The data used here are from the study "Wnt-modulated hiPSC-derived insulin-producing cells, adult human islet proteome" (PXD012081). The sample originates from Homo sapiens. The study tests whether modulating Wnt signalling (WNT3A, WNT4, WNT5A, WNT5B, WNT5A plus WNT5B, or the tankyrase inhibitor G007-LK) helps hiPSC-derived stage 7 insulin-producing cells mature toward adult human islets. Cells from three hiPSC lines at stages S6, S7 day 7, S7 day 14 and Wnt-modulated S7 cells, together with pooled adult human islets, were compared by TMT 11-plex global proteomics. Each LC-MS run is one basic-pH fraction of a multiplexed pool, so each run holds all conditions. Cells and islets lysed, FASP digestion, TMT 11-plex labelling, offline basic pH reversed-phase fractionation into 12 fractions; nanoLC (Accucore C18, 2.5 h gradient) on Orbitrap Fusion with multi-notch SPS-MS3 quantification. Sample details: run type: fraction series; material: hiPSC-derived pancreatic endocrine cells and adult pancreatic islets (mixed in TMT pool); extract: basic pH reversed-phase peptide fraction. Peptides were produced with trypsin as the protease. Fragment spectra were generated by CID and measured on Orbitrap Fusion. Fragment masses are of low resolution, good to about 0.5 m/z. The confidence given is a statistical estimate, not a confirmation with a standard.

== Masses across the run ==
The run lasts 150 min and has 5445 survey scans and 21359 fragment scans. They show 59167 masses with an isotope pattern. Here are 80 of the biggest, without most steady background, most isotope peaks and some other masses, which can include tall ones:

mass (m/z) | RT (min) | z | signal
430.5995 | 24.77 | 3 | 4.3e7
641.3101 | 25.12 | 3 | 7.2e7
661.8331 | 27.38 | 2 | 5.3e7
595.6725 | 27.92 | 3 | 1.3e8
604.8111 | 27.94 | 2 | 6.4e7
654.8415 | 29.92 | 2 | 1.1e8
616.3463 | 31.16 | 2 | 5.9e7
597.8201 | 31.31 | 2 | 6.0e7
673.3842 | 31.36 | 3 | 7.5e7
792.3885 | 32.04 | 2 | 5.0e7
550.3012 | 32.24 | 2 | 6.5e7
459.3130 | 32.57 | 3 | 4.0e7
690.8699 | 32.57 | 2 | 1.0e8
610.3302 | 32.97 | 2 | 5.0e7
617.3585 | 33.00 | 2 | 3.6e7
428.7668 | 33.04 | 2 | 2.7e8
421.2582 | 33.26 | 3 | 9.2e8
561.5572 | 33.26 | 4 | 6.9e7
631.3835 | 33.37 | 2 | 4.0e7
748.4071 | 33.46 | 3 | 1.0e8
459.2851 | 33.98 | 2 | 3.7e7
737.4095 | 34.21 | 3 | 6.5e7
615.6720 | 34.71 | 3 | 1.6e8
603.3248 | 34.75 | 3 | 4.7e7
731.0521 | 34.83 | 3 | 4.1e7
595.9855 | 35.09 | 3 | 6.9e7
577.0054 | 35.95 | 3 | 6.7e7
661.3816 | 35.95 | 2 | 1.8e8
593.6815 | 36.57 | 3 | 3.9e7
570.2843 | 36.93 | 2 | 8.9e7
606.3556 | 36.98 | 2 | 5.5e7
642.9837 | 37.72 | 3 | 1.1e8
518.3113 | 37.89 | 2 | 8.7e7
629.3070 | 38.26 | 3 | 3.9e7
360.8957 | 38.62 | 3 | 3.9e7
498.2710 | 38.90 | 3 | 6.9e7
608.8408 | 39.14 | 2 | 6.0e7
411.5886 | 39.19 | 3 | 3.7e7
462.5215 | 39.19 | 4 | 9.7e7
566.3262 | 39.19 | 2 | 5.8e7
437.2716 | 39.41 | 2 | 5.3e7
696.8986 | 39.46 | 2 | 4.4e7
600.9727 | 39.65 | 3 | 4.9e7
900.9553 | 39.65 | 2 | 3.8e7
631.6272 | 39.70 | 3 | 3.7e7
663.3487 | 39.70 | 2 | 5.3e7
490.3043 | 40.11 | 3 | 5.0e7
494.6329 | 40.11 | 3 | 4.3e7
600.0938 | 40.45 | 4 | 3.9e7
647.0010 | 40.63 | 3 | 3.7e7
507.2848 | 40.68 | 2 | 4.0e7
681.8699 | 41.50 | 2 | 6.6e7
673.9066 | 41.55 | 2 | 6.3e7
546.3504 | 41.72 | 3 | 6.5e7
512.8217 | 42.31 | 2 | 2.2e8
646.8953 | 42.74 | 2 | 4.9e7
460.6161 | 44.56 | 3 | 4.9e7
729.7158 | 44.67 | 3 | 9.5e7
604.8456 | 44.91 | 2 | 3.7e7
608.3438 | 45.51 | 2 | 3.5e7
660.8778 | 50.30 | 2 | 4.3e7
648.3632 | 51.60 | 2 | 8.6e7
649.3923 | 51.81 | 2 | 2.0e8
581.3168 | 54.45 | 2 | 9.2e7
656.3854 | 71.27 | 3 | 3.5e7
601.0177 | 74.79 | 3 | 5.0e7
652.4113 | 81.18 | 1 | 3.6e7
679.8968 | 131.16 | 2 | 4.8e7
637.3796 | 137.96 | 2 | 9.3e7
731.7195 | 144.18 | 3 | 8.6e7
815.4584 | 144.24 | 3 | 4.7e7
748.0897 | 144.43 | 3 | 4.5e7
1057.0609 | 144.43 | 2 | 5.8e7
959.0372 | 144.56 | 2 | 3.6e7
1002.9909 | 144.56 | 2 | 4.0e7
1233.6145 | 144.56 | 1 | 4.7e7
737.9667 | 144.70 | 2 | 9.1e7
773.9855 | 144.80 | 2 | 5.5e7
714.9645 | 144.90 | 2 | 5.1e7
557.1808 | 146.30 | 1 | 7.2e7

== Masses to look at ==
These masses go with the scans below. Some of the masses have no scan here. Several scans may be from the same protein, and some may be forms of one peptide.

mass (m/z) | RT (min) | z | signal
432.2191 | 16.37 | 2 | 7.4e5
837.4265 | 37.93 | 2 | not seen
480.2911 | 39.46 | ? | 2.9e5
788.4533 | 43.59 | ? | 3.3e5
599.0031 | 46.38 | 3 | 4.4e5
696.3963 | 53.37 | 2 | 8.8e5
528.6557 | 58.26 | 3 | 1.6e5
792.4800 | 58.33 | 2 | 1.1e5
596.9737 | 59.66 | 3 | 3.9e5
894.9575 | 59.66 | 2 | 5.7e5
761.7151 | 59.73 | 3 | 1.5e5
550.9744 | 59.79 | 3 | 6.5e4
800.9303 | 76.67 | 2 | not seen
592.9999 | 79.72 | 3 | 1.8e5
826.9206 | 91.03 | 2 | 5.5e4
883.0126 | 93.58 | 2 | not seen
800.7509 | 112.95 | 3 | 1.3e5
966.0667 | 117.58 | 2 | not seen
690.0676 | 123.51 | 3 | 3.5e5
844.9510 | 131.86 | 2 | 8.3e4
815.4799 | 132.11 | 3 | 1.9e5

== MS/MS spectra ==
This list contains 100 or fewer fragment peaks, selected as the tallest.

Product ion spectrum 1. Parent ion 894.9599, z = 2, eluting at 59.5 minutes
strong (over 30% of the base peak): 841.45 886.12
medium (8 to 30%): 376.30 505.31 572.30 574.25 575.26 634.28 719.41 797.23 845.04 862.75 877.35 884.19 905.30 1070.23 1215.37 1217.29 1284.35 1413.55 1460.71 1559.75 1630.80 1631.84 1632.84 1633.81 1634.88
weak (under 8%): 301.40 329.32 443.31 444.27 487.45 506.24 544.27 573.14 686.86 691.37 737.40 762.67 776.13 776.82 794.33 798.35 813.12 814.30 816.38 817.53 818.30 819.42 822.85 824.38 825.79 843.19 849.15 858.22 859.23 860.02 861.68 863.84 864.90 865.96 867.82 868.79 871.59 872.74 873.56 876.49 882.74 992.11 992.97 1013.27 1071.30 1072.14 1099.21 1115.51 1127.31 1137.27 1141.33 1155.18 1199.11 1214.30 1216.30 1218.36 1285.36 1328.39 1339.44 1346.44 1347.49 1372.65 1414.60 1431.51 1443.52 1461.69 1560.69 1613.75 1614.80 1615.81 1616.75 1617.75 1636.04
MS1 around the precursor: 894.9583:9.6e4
Likeliest peptide: (+229.16)-VNEFGESYEEK(+229.16) 0.99
Source protein: Lipid scramblase CLPTM1L (CLPTM1L, Q96KA5)
Peaks accounted for:
329.32 → b1
376.30 → y1
443.31 → b2
444.27 → b2 13C
505.31 → y2
506.24 → y2 13C
544.27 → a3
572.30 → b3
573.14 → b3 13C
634.28 → y3
691.37 → a4
719.41 → b4
797.23 → y4
798.35 → y4 13C
877.35 → a6
884.19 → y5
886.12 → prec-H2O++
905.30 → b6
1070.23 → y7
1071.30 → y7 13C
1217.29 → y8
1218.36 → y8 13C
1284.35 → b9
1285.36 → b9 13C
1346.44 → y9
1347.49 → y9 13C
1413.55 → b10
1414.60 → b10 13C
1443.52 → y10-NH3
1460.71 → y10
1461.69 → y10 13C

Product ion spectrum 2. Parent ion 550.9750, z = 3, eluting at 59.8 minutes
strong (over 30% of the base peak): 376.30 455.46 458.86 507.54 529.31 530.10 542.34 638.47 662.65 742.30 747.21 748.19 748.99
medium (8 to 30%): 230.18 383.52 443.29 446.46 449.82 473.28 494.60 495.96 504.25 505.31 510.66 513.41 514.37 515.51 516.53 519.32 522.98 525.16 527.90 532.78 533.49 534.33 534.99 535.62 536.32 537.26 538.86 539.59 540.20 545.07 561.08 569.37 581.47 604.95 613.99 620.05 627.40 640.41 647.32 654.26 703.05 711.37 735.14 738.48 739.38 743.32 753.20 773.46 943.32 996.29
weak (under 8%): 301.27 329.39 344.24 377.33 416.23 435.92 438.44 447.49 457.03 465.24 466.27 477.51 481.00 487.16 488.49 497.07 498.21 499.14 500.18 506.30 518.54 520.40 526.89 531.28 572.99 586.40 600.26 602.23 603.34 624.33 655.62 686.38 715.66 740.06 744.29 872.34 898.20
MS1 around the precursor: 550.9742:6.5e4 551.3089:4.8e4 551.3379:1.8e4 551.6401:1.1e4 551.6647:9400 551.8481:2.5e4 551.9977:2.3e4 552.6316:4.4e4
Likeliest peptide: (+229.16)-NVALDRDMMK(+229.16) 0.99
Source protein: Nuclear cap-binding protein subunit 3 (NCBP3, Q53F19)
Peaks accounted for:
344.24 → b1
376.30 → y1
443.29 → b2
449.82 → b6++
455.46 → y5++
507.54 → b7++ or y2
514.37 → b3
545.07 → prec-H2O+++
569.37 → y7++
572.99 → b8++
604.95 → y8++
627.40 → b4
638.47 → y3 or b9++
654.26 → y9++
742.30 → b5
743.32 → b5 13C

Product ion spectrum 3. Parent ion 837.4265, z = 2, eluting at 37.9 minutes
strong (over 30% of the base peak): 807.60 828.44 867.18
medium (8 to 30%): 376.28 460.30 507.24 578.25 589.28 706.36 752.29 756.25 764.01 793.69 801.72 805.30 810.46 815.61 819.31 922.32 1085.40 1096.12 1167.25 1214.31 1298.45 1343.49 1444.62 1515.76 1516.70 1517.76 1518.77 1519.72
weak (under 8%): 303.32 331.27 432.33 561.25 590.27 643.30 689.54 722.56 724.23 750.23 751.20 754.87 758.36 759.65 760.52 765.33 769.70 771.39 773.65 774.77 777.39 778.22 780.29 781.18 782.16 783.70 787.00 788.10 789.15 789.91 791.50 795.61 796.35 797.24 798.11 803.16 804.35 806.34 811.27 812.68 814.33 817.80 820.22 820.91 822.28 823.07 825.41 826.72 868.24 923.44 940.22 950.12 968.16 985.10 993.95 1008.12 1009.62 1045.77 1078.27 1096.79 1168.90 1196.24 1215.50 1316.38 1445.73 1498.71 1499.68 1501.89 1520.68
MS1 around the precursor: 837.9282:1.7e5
Likeliest peptide: (+229.16)-TEEYDTQAMK(+229.16) 0.99
Source protein: Lipid scramblase CLPTM1L (CLPTM1L, Q96KA5)
Peaks accounted for:
331.27 → b1
376.28 → y1
460.30 → b2
507.24 → y2
578.25 → y3
589.28 → b3
590.27 → b3 13C
706.36 → y4
724.23 → a4
752.29 → b4
807.60 → y5
828.44 → prec-H2O++
867.18 → b5
868.24 → b5 13C
922.32 → y6
923.44 → y6 13C
1078.27 → b7-H2O
1085.40 → y7
1167.25 → b8
1214.31 → y8
1215.50 → y8 13C
1298.45 → b9
1343.49 → y9

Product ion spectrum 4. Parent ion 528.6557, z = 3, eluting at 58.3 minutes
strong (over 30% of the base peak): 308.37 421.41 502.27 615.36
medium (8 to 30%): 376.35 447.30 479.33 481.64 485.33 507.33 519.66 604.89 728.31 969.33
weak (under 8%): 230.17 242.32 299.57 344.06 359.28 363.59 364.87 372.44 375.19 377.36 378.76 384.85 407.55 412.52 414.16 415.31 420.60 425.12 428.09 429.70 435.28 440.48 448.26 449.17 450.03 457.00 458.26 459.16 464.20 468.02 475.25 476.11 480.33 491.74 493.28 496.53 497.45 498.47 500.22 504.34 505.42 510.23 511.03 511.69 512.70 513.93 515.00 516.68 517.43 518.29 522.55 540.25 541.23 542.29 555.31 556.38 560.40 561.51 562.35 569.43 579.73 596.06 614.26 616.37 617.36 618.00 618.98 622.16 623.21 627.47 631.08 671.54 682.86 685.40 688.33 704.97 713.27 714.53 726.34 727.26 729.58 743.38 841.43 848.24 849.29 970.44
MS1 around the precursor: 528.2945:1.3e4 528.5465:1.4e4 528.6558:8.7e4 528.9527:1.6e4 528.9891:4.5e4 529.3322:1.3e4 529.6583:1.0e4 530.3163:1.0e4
Likeliest peptide: (+229.16)-LAQEGLQPAAK(+229.16) 0.99
Source protein: Nesprin-3 (SYNE3, Q6ZMZ3)
Peaks accounted for:
308.37 → y4++
376.35 → y1
377.36 → y1 13C
421.41 → b6++
447.30 → y2
448.26 → y2 13C
485.33 → b7++
518.29 → y3
542.29 → b3
569.43 → b9++
604.89 → b10++
615.36 → y4
616.37 → y4 13C
728.31 → b5
841.43 → b6

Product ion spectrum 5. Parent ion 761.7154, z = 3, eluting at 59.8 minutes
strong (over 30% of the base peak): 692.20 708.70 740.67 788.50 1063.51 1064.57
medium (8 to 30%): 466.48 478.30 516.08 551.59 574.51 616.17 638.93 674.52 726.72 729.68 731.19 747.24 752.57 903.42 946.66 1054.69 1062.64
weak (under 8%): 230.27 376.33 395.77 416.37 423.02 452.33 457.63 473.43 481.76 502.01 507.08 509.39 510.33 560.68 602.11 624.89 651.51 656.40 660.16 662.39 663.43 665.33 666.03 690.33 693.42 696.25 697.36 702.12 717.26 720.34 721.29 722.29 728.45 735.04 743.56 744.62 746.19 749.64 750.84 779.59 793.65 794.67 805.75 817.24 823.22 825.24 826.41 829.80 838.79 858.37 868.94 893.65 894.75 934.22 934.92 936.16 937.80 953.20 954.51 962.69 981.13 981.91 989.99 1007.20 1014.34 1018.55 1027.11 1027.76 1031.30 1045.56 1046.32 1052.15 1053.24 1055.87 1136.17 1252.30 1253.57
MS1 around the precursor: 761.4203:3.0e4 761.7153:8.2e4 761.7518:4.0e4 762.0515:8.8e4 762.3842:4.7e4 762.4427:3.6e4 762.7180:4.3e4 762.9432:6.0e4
Likeliest peptide: (+229.16)-WMK(+229.16)NEEALDTESSER 0.99
Source protein: Neogenin (NEO1, Q92859)
Peaks accounted for:
416.37 → b1
478.30 → y4
574.51 → b5++
638.93 → b6++
674.52 → b7++
708.70 → y6
731.19 → b8++
788.50 → b9++
903.42 → b11++
1018.55 → b4

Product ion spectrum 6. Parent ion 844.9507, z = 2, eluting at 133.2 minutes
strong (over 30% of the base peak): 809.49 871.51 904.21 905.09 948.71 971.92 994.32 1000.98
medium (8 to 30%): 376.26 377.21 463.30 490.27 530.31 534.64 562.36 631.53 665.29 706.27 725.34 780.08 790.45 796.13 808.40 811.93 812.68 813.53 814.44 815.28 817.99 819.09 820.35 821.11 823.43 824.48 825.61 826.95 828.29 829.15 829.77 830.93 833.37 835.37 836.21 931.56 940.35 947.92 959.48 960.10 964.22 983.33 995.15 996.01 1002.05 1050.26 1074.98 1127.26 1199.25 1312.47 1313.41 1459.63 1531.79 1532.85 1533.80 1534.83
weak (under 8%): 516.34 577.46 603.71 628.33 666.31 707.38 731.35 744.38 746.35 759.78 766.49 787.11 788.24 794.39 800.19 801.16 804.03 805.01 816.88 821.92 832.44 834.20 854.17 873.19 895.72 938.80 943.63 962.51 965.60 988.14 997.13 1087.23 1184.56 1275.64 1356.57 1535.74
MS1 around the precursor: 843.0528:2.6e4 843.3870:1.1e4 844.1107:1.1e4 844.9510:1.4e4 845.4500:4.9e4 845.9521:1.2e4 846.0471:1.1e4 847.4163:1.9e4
Likeliest peptide: (+229.16)-FLSEEEYWK(+229.16) 0.90
Source protein: Cyclin-C (CCNC, P24863)
Peaks accounted for:
376.26 → y1
490.27 → b2
562.36 → y2
706.27 → b4
725.34 → y3
835.37 → b5
964.22 → b6
983.33 → y5
1127.26 → b7
1199.25 → y7
1312.47 → y8

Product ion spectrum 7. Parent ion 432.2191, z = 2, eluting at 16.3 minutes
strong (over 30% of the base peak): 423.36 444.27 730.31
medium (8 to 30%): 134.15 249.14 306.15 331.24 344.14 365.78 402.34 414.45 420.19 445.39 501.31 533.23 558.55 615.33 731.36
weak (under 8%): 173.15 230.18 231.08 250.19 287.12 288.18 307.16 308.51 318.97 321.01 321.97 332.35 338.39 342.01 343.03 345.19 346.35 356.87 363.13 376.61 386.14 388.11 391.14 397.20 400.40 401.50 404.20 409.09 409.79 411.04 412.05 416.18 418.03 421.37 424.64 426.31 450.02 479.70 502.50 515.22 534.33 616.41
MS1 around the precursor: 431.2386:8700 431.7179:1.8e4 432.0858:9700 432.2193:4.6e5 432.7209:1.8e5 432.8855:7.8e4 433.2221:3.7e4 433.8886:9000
Likeliest peptide: (+229.16)-TIGGGDD 0.99
Source protein: Tubulin alpha-1A chain (TUBA1A, Q71U36) (or a close relative)
Peaks accounted for:
134.15 → y1
231.08 → y2-H2O
249.14 → y2
288.18 → y3-H2O
306.15 → y3
331.24 → b1
363.13 → y4
420.19 → y5
421.37 → y5 13C
423.36 → prec-H2O++
426.31 → b2-H2O
444.27 → b2
445.39 → b2 13C
501.31 → b3
502.50 → b3 13C
515.22 → y6-H2O
533.23 → y6
534.33 → y6 13C
615.33 → b5
616.41 → b5 13C
730.31 → b6
731.36 → b6 13C

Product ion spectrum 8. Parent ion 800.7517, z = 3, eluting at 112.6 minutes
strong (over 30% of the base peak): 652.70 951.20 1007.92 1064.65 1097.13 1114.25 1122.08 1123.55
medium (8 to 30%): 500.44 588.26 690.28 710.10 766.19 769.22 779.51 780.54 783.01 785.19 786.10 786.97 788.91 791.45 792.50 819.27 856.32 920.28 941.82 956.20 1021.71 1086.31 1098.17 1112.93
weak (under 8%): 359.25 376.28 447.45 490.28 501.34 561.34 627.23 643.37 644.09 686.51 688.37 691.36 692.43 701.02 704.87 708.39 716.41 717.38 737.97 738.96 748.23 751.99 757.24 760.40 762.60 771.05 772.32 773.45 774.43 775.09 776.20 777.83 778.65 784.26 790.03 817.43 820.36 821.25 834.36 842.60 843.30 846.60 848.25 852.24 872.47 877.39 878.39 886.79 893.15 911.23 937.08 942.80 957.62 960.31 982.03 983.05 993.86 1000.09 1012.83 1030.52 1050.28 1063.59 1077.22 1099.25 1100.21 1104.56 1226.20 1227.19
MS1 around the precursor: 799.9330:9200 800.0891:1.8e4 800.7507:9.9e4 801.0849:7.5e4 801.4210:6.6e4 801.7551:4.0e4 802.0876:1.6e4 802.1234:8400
Likeliest peptide: (+229.16)-EMAEEYDEK(+229.16)TSELLVR 0.99
Source protein: Protein DPCD (DPCD, Q9BVM2)
Peaks accounted for:
359.25 → b1
490.28 → b2
500.44 → y4
501.34 → y4 13C
561.34 → b3
588.26 → y8++
652.70 → y9++
690.28 → b4
691.36 → b4 13C
710.10 → y10++
716.41 → y6
791.45 → y11++
817.43 → y7
819.27 → b5
820.36 → b5 13C
856.32 → y12++
920.28 → y13++
941.82 → b12-H2O++
951.20 → b12++
956.20 → y14++
1007.92 → b13++
1021.71 → y15++
1097.13 → b7
1098.17 → b7 13C

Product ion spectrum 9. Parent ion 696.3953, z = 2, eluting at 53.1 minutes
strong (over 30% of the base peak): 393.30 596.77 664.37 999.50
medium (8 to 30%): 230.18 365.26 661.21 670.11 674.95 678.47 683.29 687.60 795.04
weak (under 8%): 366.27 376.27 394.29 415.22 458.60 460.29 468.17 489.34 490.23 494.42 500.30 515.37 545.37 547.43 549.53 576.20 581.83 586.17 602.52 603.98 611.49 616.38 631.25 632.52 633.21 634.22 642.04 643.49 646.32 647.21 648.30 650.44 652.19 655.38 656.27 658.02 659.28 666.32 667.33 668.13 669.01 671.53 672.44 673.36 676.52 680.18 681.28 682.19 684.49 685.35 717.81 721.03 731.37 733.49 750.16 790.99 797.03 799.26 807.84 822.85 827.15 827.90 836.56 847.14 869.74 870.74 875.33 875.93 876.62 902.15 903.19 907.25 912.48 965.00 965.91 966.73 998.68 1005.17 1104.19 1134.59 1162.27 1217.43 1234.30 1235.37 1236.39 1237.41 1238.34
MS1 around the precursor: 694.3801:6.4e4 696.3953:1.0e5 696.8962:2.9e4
Likeliest peptide: (+229.16)-YPGSVNSAVLR 0.99
Source protein: Neurofascin (NFASC, O94856)
Peaks accounted for:
365.26 → a1
393.30 → b1
394.29 → b1 13C
545.37 → y5
547.43 → b3
616.38 → b4-H2O
634.22 → b4
687.60 → prec-H2O++
733.49 → b5
999.50 → y10

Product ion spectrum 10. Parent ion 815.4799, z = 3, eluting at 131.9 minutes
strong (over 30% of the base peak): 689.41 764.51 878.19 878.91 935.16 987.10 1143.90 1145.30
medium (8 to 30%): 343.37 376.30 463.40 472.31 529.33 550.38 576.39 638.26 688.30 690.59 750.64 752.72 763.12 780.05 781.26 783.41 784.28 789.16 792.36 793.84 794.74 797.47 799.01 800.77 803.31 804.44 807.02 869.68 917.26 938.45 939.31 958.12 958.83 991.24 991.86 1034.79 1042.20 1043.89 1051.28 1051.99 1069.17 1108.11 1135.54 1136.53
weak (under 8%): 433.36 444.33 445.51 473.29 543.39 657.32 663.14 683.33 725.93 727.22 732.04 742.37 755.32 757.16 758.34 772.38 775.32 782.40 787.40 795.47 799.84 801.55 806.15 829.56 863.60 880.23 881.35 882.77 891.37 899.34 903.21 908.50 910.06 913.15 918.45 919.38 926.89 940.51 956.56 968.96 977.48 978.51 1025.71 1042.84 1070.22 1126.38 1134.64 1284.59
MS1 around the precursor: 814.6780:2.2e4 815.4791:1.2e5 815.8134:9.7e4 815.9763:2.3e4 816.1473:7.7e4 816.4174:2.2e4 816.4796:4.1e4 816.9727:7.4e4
Likeliest peptide: (+229.16)-LEGPGEQETK(+229.16)LDLISK(+229.16) 0.99
Source protein: Equilibrative nucleoside transporter 1 (SLC29A1, Q99808)
Peaks accounted for:
343.37 → b1
376.30 → y1
444.33 → a2
463.40 → y2
472.31 → b2
473.29 → b2 13C
529.33 → b3
576.39 → y3
683.33 → b5
688.30 → y8++
689.41 → y4
690.59 → y4 13C
764.51 → b10++
787.40 → y5-NH3
804.44 → y5
878.19 → b12++
910.06 → y12++
935.16 → b13++
958.83 → y13++
987.10 → y14++
991.86 → b14++
1051.99 → y15++

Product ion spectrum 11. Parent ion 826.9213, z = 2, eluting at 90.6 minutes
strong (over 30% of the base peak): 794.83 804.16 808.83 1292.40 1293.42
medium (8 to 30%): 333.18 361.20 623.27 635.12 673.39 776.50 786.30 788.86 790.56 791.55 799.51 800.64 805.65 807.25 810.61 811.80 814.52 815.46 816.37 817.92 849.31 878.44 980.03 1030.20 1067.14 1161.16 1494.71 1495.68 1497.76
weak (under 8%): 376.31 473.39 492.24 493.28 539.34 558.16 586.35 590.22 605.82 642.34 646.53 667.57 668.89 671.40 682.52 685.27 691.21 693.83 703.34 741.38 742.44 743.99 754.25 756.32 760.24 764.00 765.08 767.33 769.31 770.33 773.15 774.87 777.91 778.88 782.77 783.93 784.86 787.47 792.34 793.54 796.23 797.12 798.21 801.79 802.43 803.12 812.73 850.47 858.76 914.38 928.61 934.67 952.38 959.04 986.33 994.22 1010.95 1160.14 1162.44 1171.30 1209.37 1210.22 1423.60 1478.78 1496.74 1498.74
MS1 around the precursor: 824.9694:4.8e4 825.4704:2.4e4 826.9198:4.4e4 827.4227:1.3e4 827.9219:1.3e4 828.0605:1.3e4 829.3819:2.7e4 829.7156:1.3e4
Likeliest peptide: (+229.16)-MPQSMPEYALTR 0.99
Source protein: Lon protease homolog 2, peroxisomal (LONP2, Q86WA8)
Peaks accounted for:
333.18 → a1
361.20 → b1
558.16 → a3
586.35 → b3
623.27 → y5
673.39 → b4
786.30 → b5-H2O
787.47 → b5-H2O 13C
804.16 → b5
817.92 → prec-H2O++
849.31 → y7
850.47 → y7 13C
1030.20 → b7
1292.40 → y11
1293.42 → y11 13C
1478.78 → b11

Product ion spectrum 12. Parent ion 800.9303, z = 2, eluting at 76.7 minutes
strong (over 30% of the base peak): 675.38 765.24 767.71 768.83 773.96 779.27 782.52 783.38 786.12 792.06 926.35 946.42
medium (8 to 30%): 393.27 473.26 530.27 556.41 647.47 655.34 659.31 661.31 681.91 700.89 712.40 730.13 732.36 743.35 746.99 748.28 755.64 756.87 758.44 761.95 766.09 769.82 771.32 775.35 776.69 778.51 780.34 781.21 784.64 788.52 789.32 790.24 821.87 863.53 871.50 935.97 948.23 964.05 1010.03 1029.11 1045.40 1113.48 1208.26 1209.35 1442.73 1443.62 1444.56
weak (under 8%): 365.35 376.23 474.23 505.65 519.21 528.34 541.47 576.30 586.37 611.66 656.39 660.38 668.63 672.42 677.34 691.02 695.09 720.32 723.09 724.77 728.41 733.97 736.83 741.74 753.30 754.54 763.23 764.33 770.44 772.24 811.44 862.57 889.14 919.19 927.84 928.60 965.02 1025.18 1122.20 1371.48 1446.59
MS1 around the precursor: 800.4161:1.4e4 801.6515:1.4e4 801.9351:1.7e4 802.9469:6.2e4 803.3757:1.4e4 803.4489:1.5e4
Likeliest peptide: (+229.16)-YYVGVDVGTGSVR 0.99
Source protein: FGGY carbohydrate kinase domain-containing protein (FGGY, Q96C11)
Peaks accounted for:
365.35 → a1
393.27 → b1
519.21 → y5
528.34 → a2
556.41 → b2
576.30 → y6
655.34 → b3
656.39 → b3 13C
675.38 → y7
712.40 → b4
783.38 → a5
790.24 → y8
792.06 → prec-H2O++
811.44 → b5
926.35 → b6
946.42 → y10
1045.40 → y11

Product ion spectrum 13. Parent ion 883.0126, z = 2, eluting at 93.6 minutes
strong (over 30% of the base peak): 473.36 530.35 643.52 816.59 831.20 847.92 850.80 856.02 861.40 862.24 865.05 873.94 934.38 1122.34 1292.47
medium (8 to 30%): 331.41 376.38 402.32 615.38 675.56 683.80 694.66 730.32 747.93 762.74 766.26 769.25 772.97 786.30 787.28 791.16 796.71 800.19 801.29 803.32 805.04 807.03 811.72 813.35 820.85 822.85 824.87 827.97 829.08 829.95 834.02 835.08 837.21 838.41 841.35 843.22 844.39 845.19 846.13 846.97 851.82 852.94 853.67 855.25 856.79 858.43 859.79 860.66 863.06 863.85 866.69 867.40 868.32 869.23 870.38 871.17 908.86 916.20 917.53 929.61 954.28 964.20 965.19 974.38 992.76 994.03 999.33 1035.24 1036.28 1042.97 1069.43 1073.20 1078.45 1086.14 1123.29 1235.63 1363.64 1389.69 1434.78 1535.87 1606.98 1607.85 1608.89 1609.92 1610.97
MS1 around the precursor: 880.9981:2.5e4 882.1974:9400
Likeliest peptide: (+229.16)-TAAGISTPAPVAGLGPR 0.99
Source protein: Protein FAM8A1 (FAM8A1, Q9UBU6)
Peaks accounted for:
473.36 → b3
530.35 → b4
643.52 → b5
730.32 → b6
766.26 → y8
803.32 → a7
813.35 → b7-H2O
831.20 → b7
837.21 → y9
873.94 → prec-H2O++
934.38 → y10
999.33 → b9
1078.45 → b10-H2O
1122.34 → y12
1123.29 → y12 13C
1235.63 → y13
1292.47 → y14
1363.64 → y15
1434.78 → y16

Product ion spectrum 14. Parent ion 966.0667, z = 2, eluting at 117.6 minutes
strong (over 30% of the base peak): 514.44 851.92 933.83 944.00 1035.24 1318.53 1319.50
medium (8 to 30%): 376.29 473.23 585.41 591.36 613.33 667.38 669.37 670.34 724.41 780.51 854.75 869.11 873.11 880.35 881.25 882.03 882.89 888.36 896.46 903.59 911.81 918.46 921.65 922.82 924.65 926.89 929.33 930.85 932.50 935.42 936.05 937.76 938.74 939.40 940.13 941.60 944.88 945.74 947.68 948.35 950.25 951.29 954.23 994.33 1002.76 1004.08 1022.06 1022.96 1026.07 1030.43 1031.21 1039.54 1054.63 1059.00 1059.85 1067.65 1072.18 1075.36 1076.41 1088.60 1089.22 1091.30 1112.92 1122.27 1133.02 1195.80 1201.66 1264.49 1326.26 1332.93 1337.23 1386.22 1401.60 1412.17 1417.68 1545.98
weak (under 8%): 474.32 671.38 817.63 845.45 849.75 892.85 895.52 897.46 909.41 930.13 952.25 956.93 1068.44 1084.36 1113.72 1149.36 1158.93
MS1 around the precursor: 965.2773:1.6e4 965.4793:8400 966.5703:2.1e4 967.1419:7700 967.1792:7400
Likeliest peptide: (+229.16)-GVQVPVSPGTIPQPVAR 0.99
Source protein: Protein Jade-1 (JADE1, Q6IE81)
Peaks accounted for:
514.44 → b3
585.41 → a4
613.33 → b4
667.38 → y6
780.51 → y7
896.46 → b7
897.46 → b7 13C
956.93 → prec-H2O++
1035.24 → y10
1318.53 → y13
1319.50 → y13 13C
1417.68 → y14
1545.98 → y15

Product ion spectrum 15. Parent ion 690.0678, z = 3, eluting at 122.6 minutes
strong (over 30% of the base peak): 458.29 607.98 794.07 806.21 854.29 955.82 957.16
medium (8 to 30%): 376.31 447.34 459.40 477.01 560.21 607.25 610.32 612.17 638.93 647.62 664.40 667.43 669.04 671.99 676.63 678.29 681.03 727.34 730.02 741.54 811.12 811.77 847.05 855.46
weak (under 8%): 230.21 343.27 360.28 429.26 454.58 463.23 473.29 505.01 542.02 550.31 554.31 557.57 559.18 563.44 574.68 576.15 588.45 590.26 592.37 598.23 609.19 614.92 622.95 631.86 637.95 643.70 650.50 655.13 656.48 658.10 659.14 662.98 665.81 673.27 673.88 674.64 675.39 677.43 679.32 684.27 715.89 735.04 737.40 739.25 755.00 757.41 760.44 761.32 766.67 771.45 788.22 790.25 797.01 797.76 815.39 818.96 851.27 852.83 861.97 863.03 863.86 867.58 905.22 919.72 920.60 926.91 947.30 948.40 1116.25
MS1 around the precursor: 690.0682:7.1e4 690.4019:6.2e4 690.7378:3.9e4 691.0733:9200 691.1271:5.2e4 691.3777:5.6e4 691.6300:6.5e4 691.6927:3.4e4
Likeliest peptide: (+229.16)-LDHK(+229.16)FDLMYAK(+229.16) 0.99
Source protein: Tubulin alpha-1A chain (TUBA1A, Q71U36) (or a close relative)
Peaks accounted for:
343.27 → b1
376.31 → y1
447.34 → y2
458.29 → b2
459.40 → b2 13C
477.01 → b4++ or y6-NH3++
607.98 → b6++
610.32 → y3
664.40 → b7++
730.02 → b8++
741.54 → y4
806.21 → y9++
811.77 → b9++
847.05 → b10++
854.29 → y5
855.46 → y5 13C

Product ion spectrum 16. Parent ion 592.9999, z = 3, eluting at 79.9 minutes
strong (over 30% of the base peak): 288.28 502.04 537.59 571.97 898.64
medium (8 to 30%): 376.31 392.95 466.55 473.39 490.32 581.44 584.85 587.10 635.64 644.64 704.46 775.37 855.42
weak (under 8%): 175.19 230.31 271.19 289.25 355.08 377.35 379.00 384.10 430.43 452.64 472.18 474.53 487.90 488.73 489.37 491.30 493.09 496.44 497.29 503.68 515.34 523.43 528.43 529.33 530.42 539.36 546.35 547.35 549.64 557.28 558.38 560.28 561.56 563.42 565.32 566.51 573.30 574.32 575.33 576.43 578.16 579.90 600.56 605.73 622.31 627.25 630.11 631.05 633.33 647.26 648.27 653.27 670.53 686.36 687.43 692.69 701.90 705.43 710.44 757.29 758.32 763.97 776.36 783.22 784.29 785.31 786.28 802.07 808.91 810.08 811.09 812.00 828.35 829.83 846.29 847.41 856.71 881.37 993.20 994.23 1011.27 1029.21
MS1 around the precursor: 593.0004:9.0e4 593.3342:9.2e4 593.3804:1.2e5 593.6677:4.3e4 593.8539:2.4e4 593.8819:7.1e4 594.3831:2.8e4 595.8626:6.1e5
Likeliest peptide: (+229.16)-C(+57.02)GLSHFAALTNK(+229.16) 0.99
Source protein: RCC1-like G exchanging factor-like protein (RCC1L, Q96I51)
Peaks accounted for:
376.31 → y1
377.35 → y1 13C
392.95 → b5++
466.55 → b6++
473.39 → y2-NH3
474.53 → y2-NH3 13C
490.32 → y2
491.30 → y2 13C
502.04 → b7++
537.59 → b8++
573.30 → y3-H2O
574.32 → y3-NH3
584.85 → b9-H2O++
587.10 → prec-H2O+++
644.64 → b10++
647.26 → b4
648.27 → b4 13C
686.36 → y4-H2O
704.46 → y4
705.43 → y4 13C
775.37 → y5
776.36 → y5 13C
784.29 → b5
785.31 → b5 13C

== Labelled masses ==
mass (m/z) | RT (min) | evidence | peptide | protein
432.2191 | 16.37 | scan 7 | (+229.16)-TIGGGDD | TUBA1A (or a close relative)
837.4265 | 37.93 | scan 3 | (+229.16)-TEEYDTQAMK(+229.16) | CLPTM1L
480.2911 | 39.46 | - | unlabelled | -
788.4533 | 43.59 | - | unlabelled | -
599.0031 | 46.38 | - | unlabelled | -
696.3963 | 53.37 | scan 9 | (+229.16)-YPGSVNSAVLR | NFASC
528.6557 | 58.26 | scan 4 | (+229.16)-LAQEGLQPAAK(+229.16) | SYNE3
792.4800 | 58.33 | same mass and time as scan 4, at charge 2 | (+229.16)-LAQEGLQPAAK(+229.16) | SYNE3
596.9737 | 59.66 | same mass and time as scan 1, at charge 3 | (+229.16)-VNEFGESYEEK(+229.16) | CLPTM1L
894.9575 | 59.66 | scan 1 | (+229.16)-VNEFGESYEEK(+229.16) | CLPTM1L
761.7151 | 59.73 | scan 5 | (+229.16)-WMK(+229.16)NEEALDTESSER | NEO1
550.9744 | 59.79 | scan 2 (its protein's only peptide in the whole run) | (+229.16)-NVALDRDMMK(+229.16) | NCBP3 (rests on one peptide)
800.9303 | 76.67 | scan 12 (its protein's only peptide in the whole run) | (+229.16)-YYVGVDVGTGSVR | FGGY (rests on one peptide)
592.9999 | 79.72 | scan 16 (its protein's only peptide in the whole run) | (+229.16)-C(+57.02)GLSHFAALTNK(+229.16) | RCC1L (rests on one peptide)
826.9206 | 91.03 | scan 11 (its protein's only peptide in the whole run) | (+229.16)-MPQSMPEYALTR | LONP2 (rests on one peptide)
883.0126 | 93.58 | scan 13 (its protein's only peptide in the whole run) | (+229.16)-TAAGISTPAPVAGLGPR | FAM8A1 (rests on one peptide)
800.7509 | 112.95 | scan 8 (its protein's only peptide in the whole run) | (+229.16)-EMAEEYDEK(+229.16)TSELLVR | DPCD (rests on one peptide)
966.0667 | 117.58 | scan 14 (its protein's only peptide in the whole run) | (+229.16)-GVQVPVSPGTIPQPVAR | JADE1 (rests on one peptide)
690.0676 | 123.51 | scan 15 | (+229.16)-LDHK(+229.16)FDLMYAK(+229.16) | TUBA1A (or a close relative)
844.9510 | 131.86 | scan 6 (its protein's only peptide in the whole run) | (+229.16)-FLSEEEYWK(+229.16) | CCNC (rests on one peptide)
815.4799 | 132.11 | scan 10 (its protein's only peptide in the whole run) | (+229.16)-LEGPGEQETK(+229.16)LDLISK(+229.16) | SLC29A1 (rests on one peptide)

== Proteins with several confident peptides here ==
- Scans 1 and 3: 2 peptides of Lipid scramblase CLPTM1L (CLPTM1L, Q96KA5). These scans cover residues 393-402 and 520-530 of its 538 residues.
- Scans 7 and 15: 2 peptides of Tubulin alpha-1A chain (TUBA1A, Q71U36). These scans cover residues 41-47 and 391-401 of its 451 residues. Each could also come from a close relative.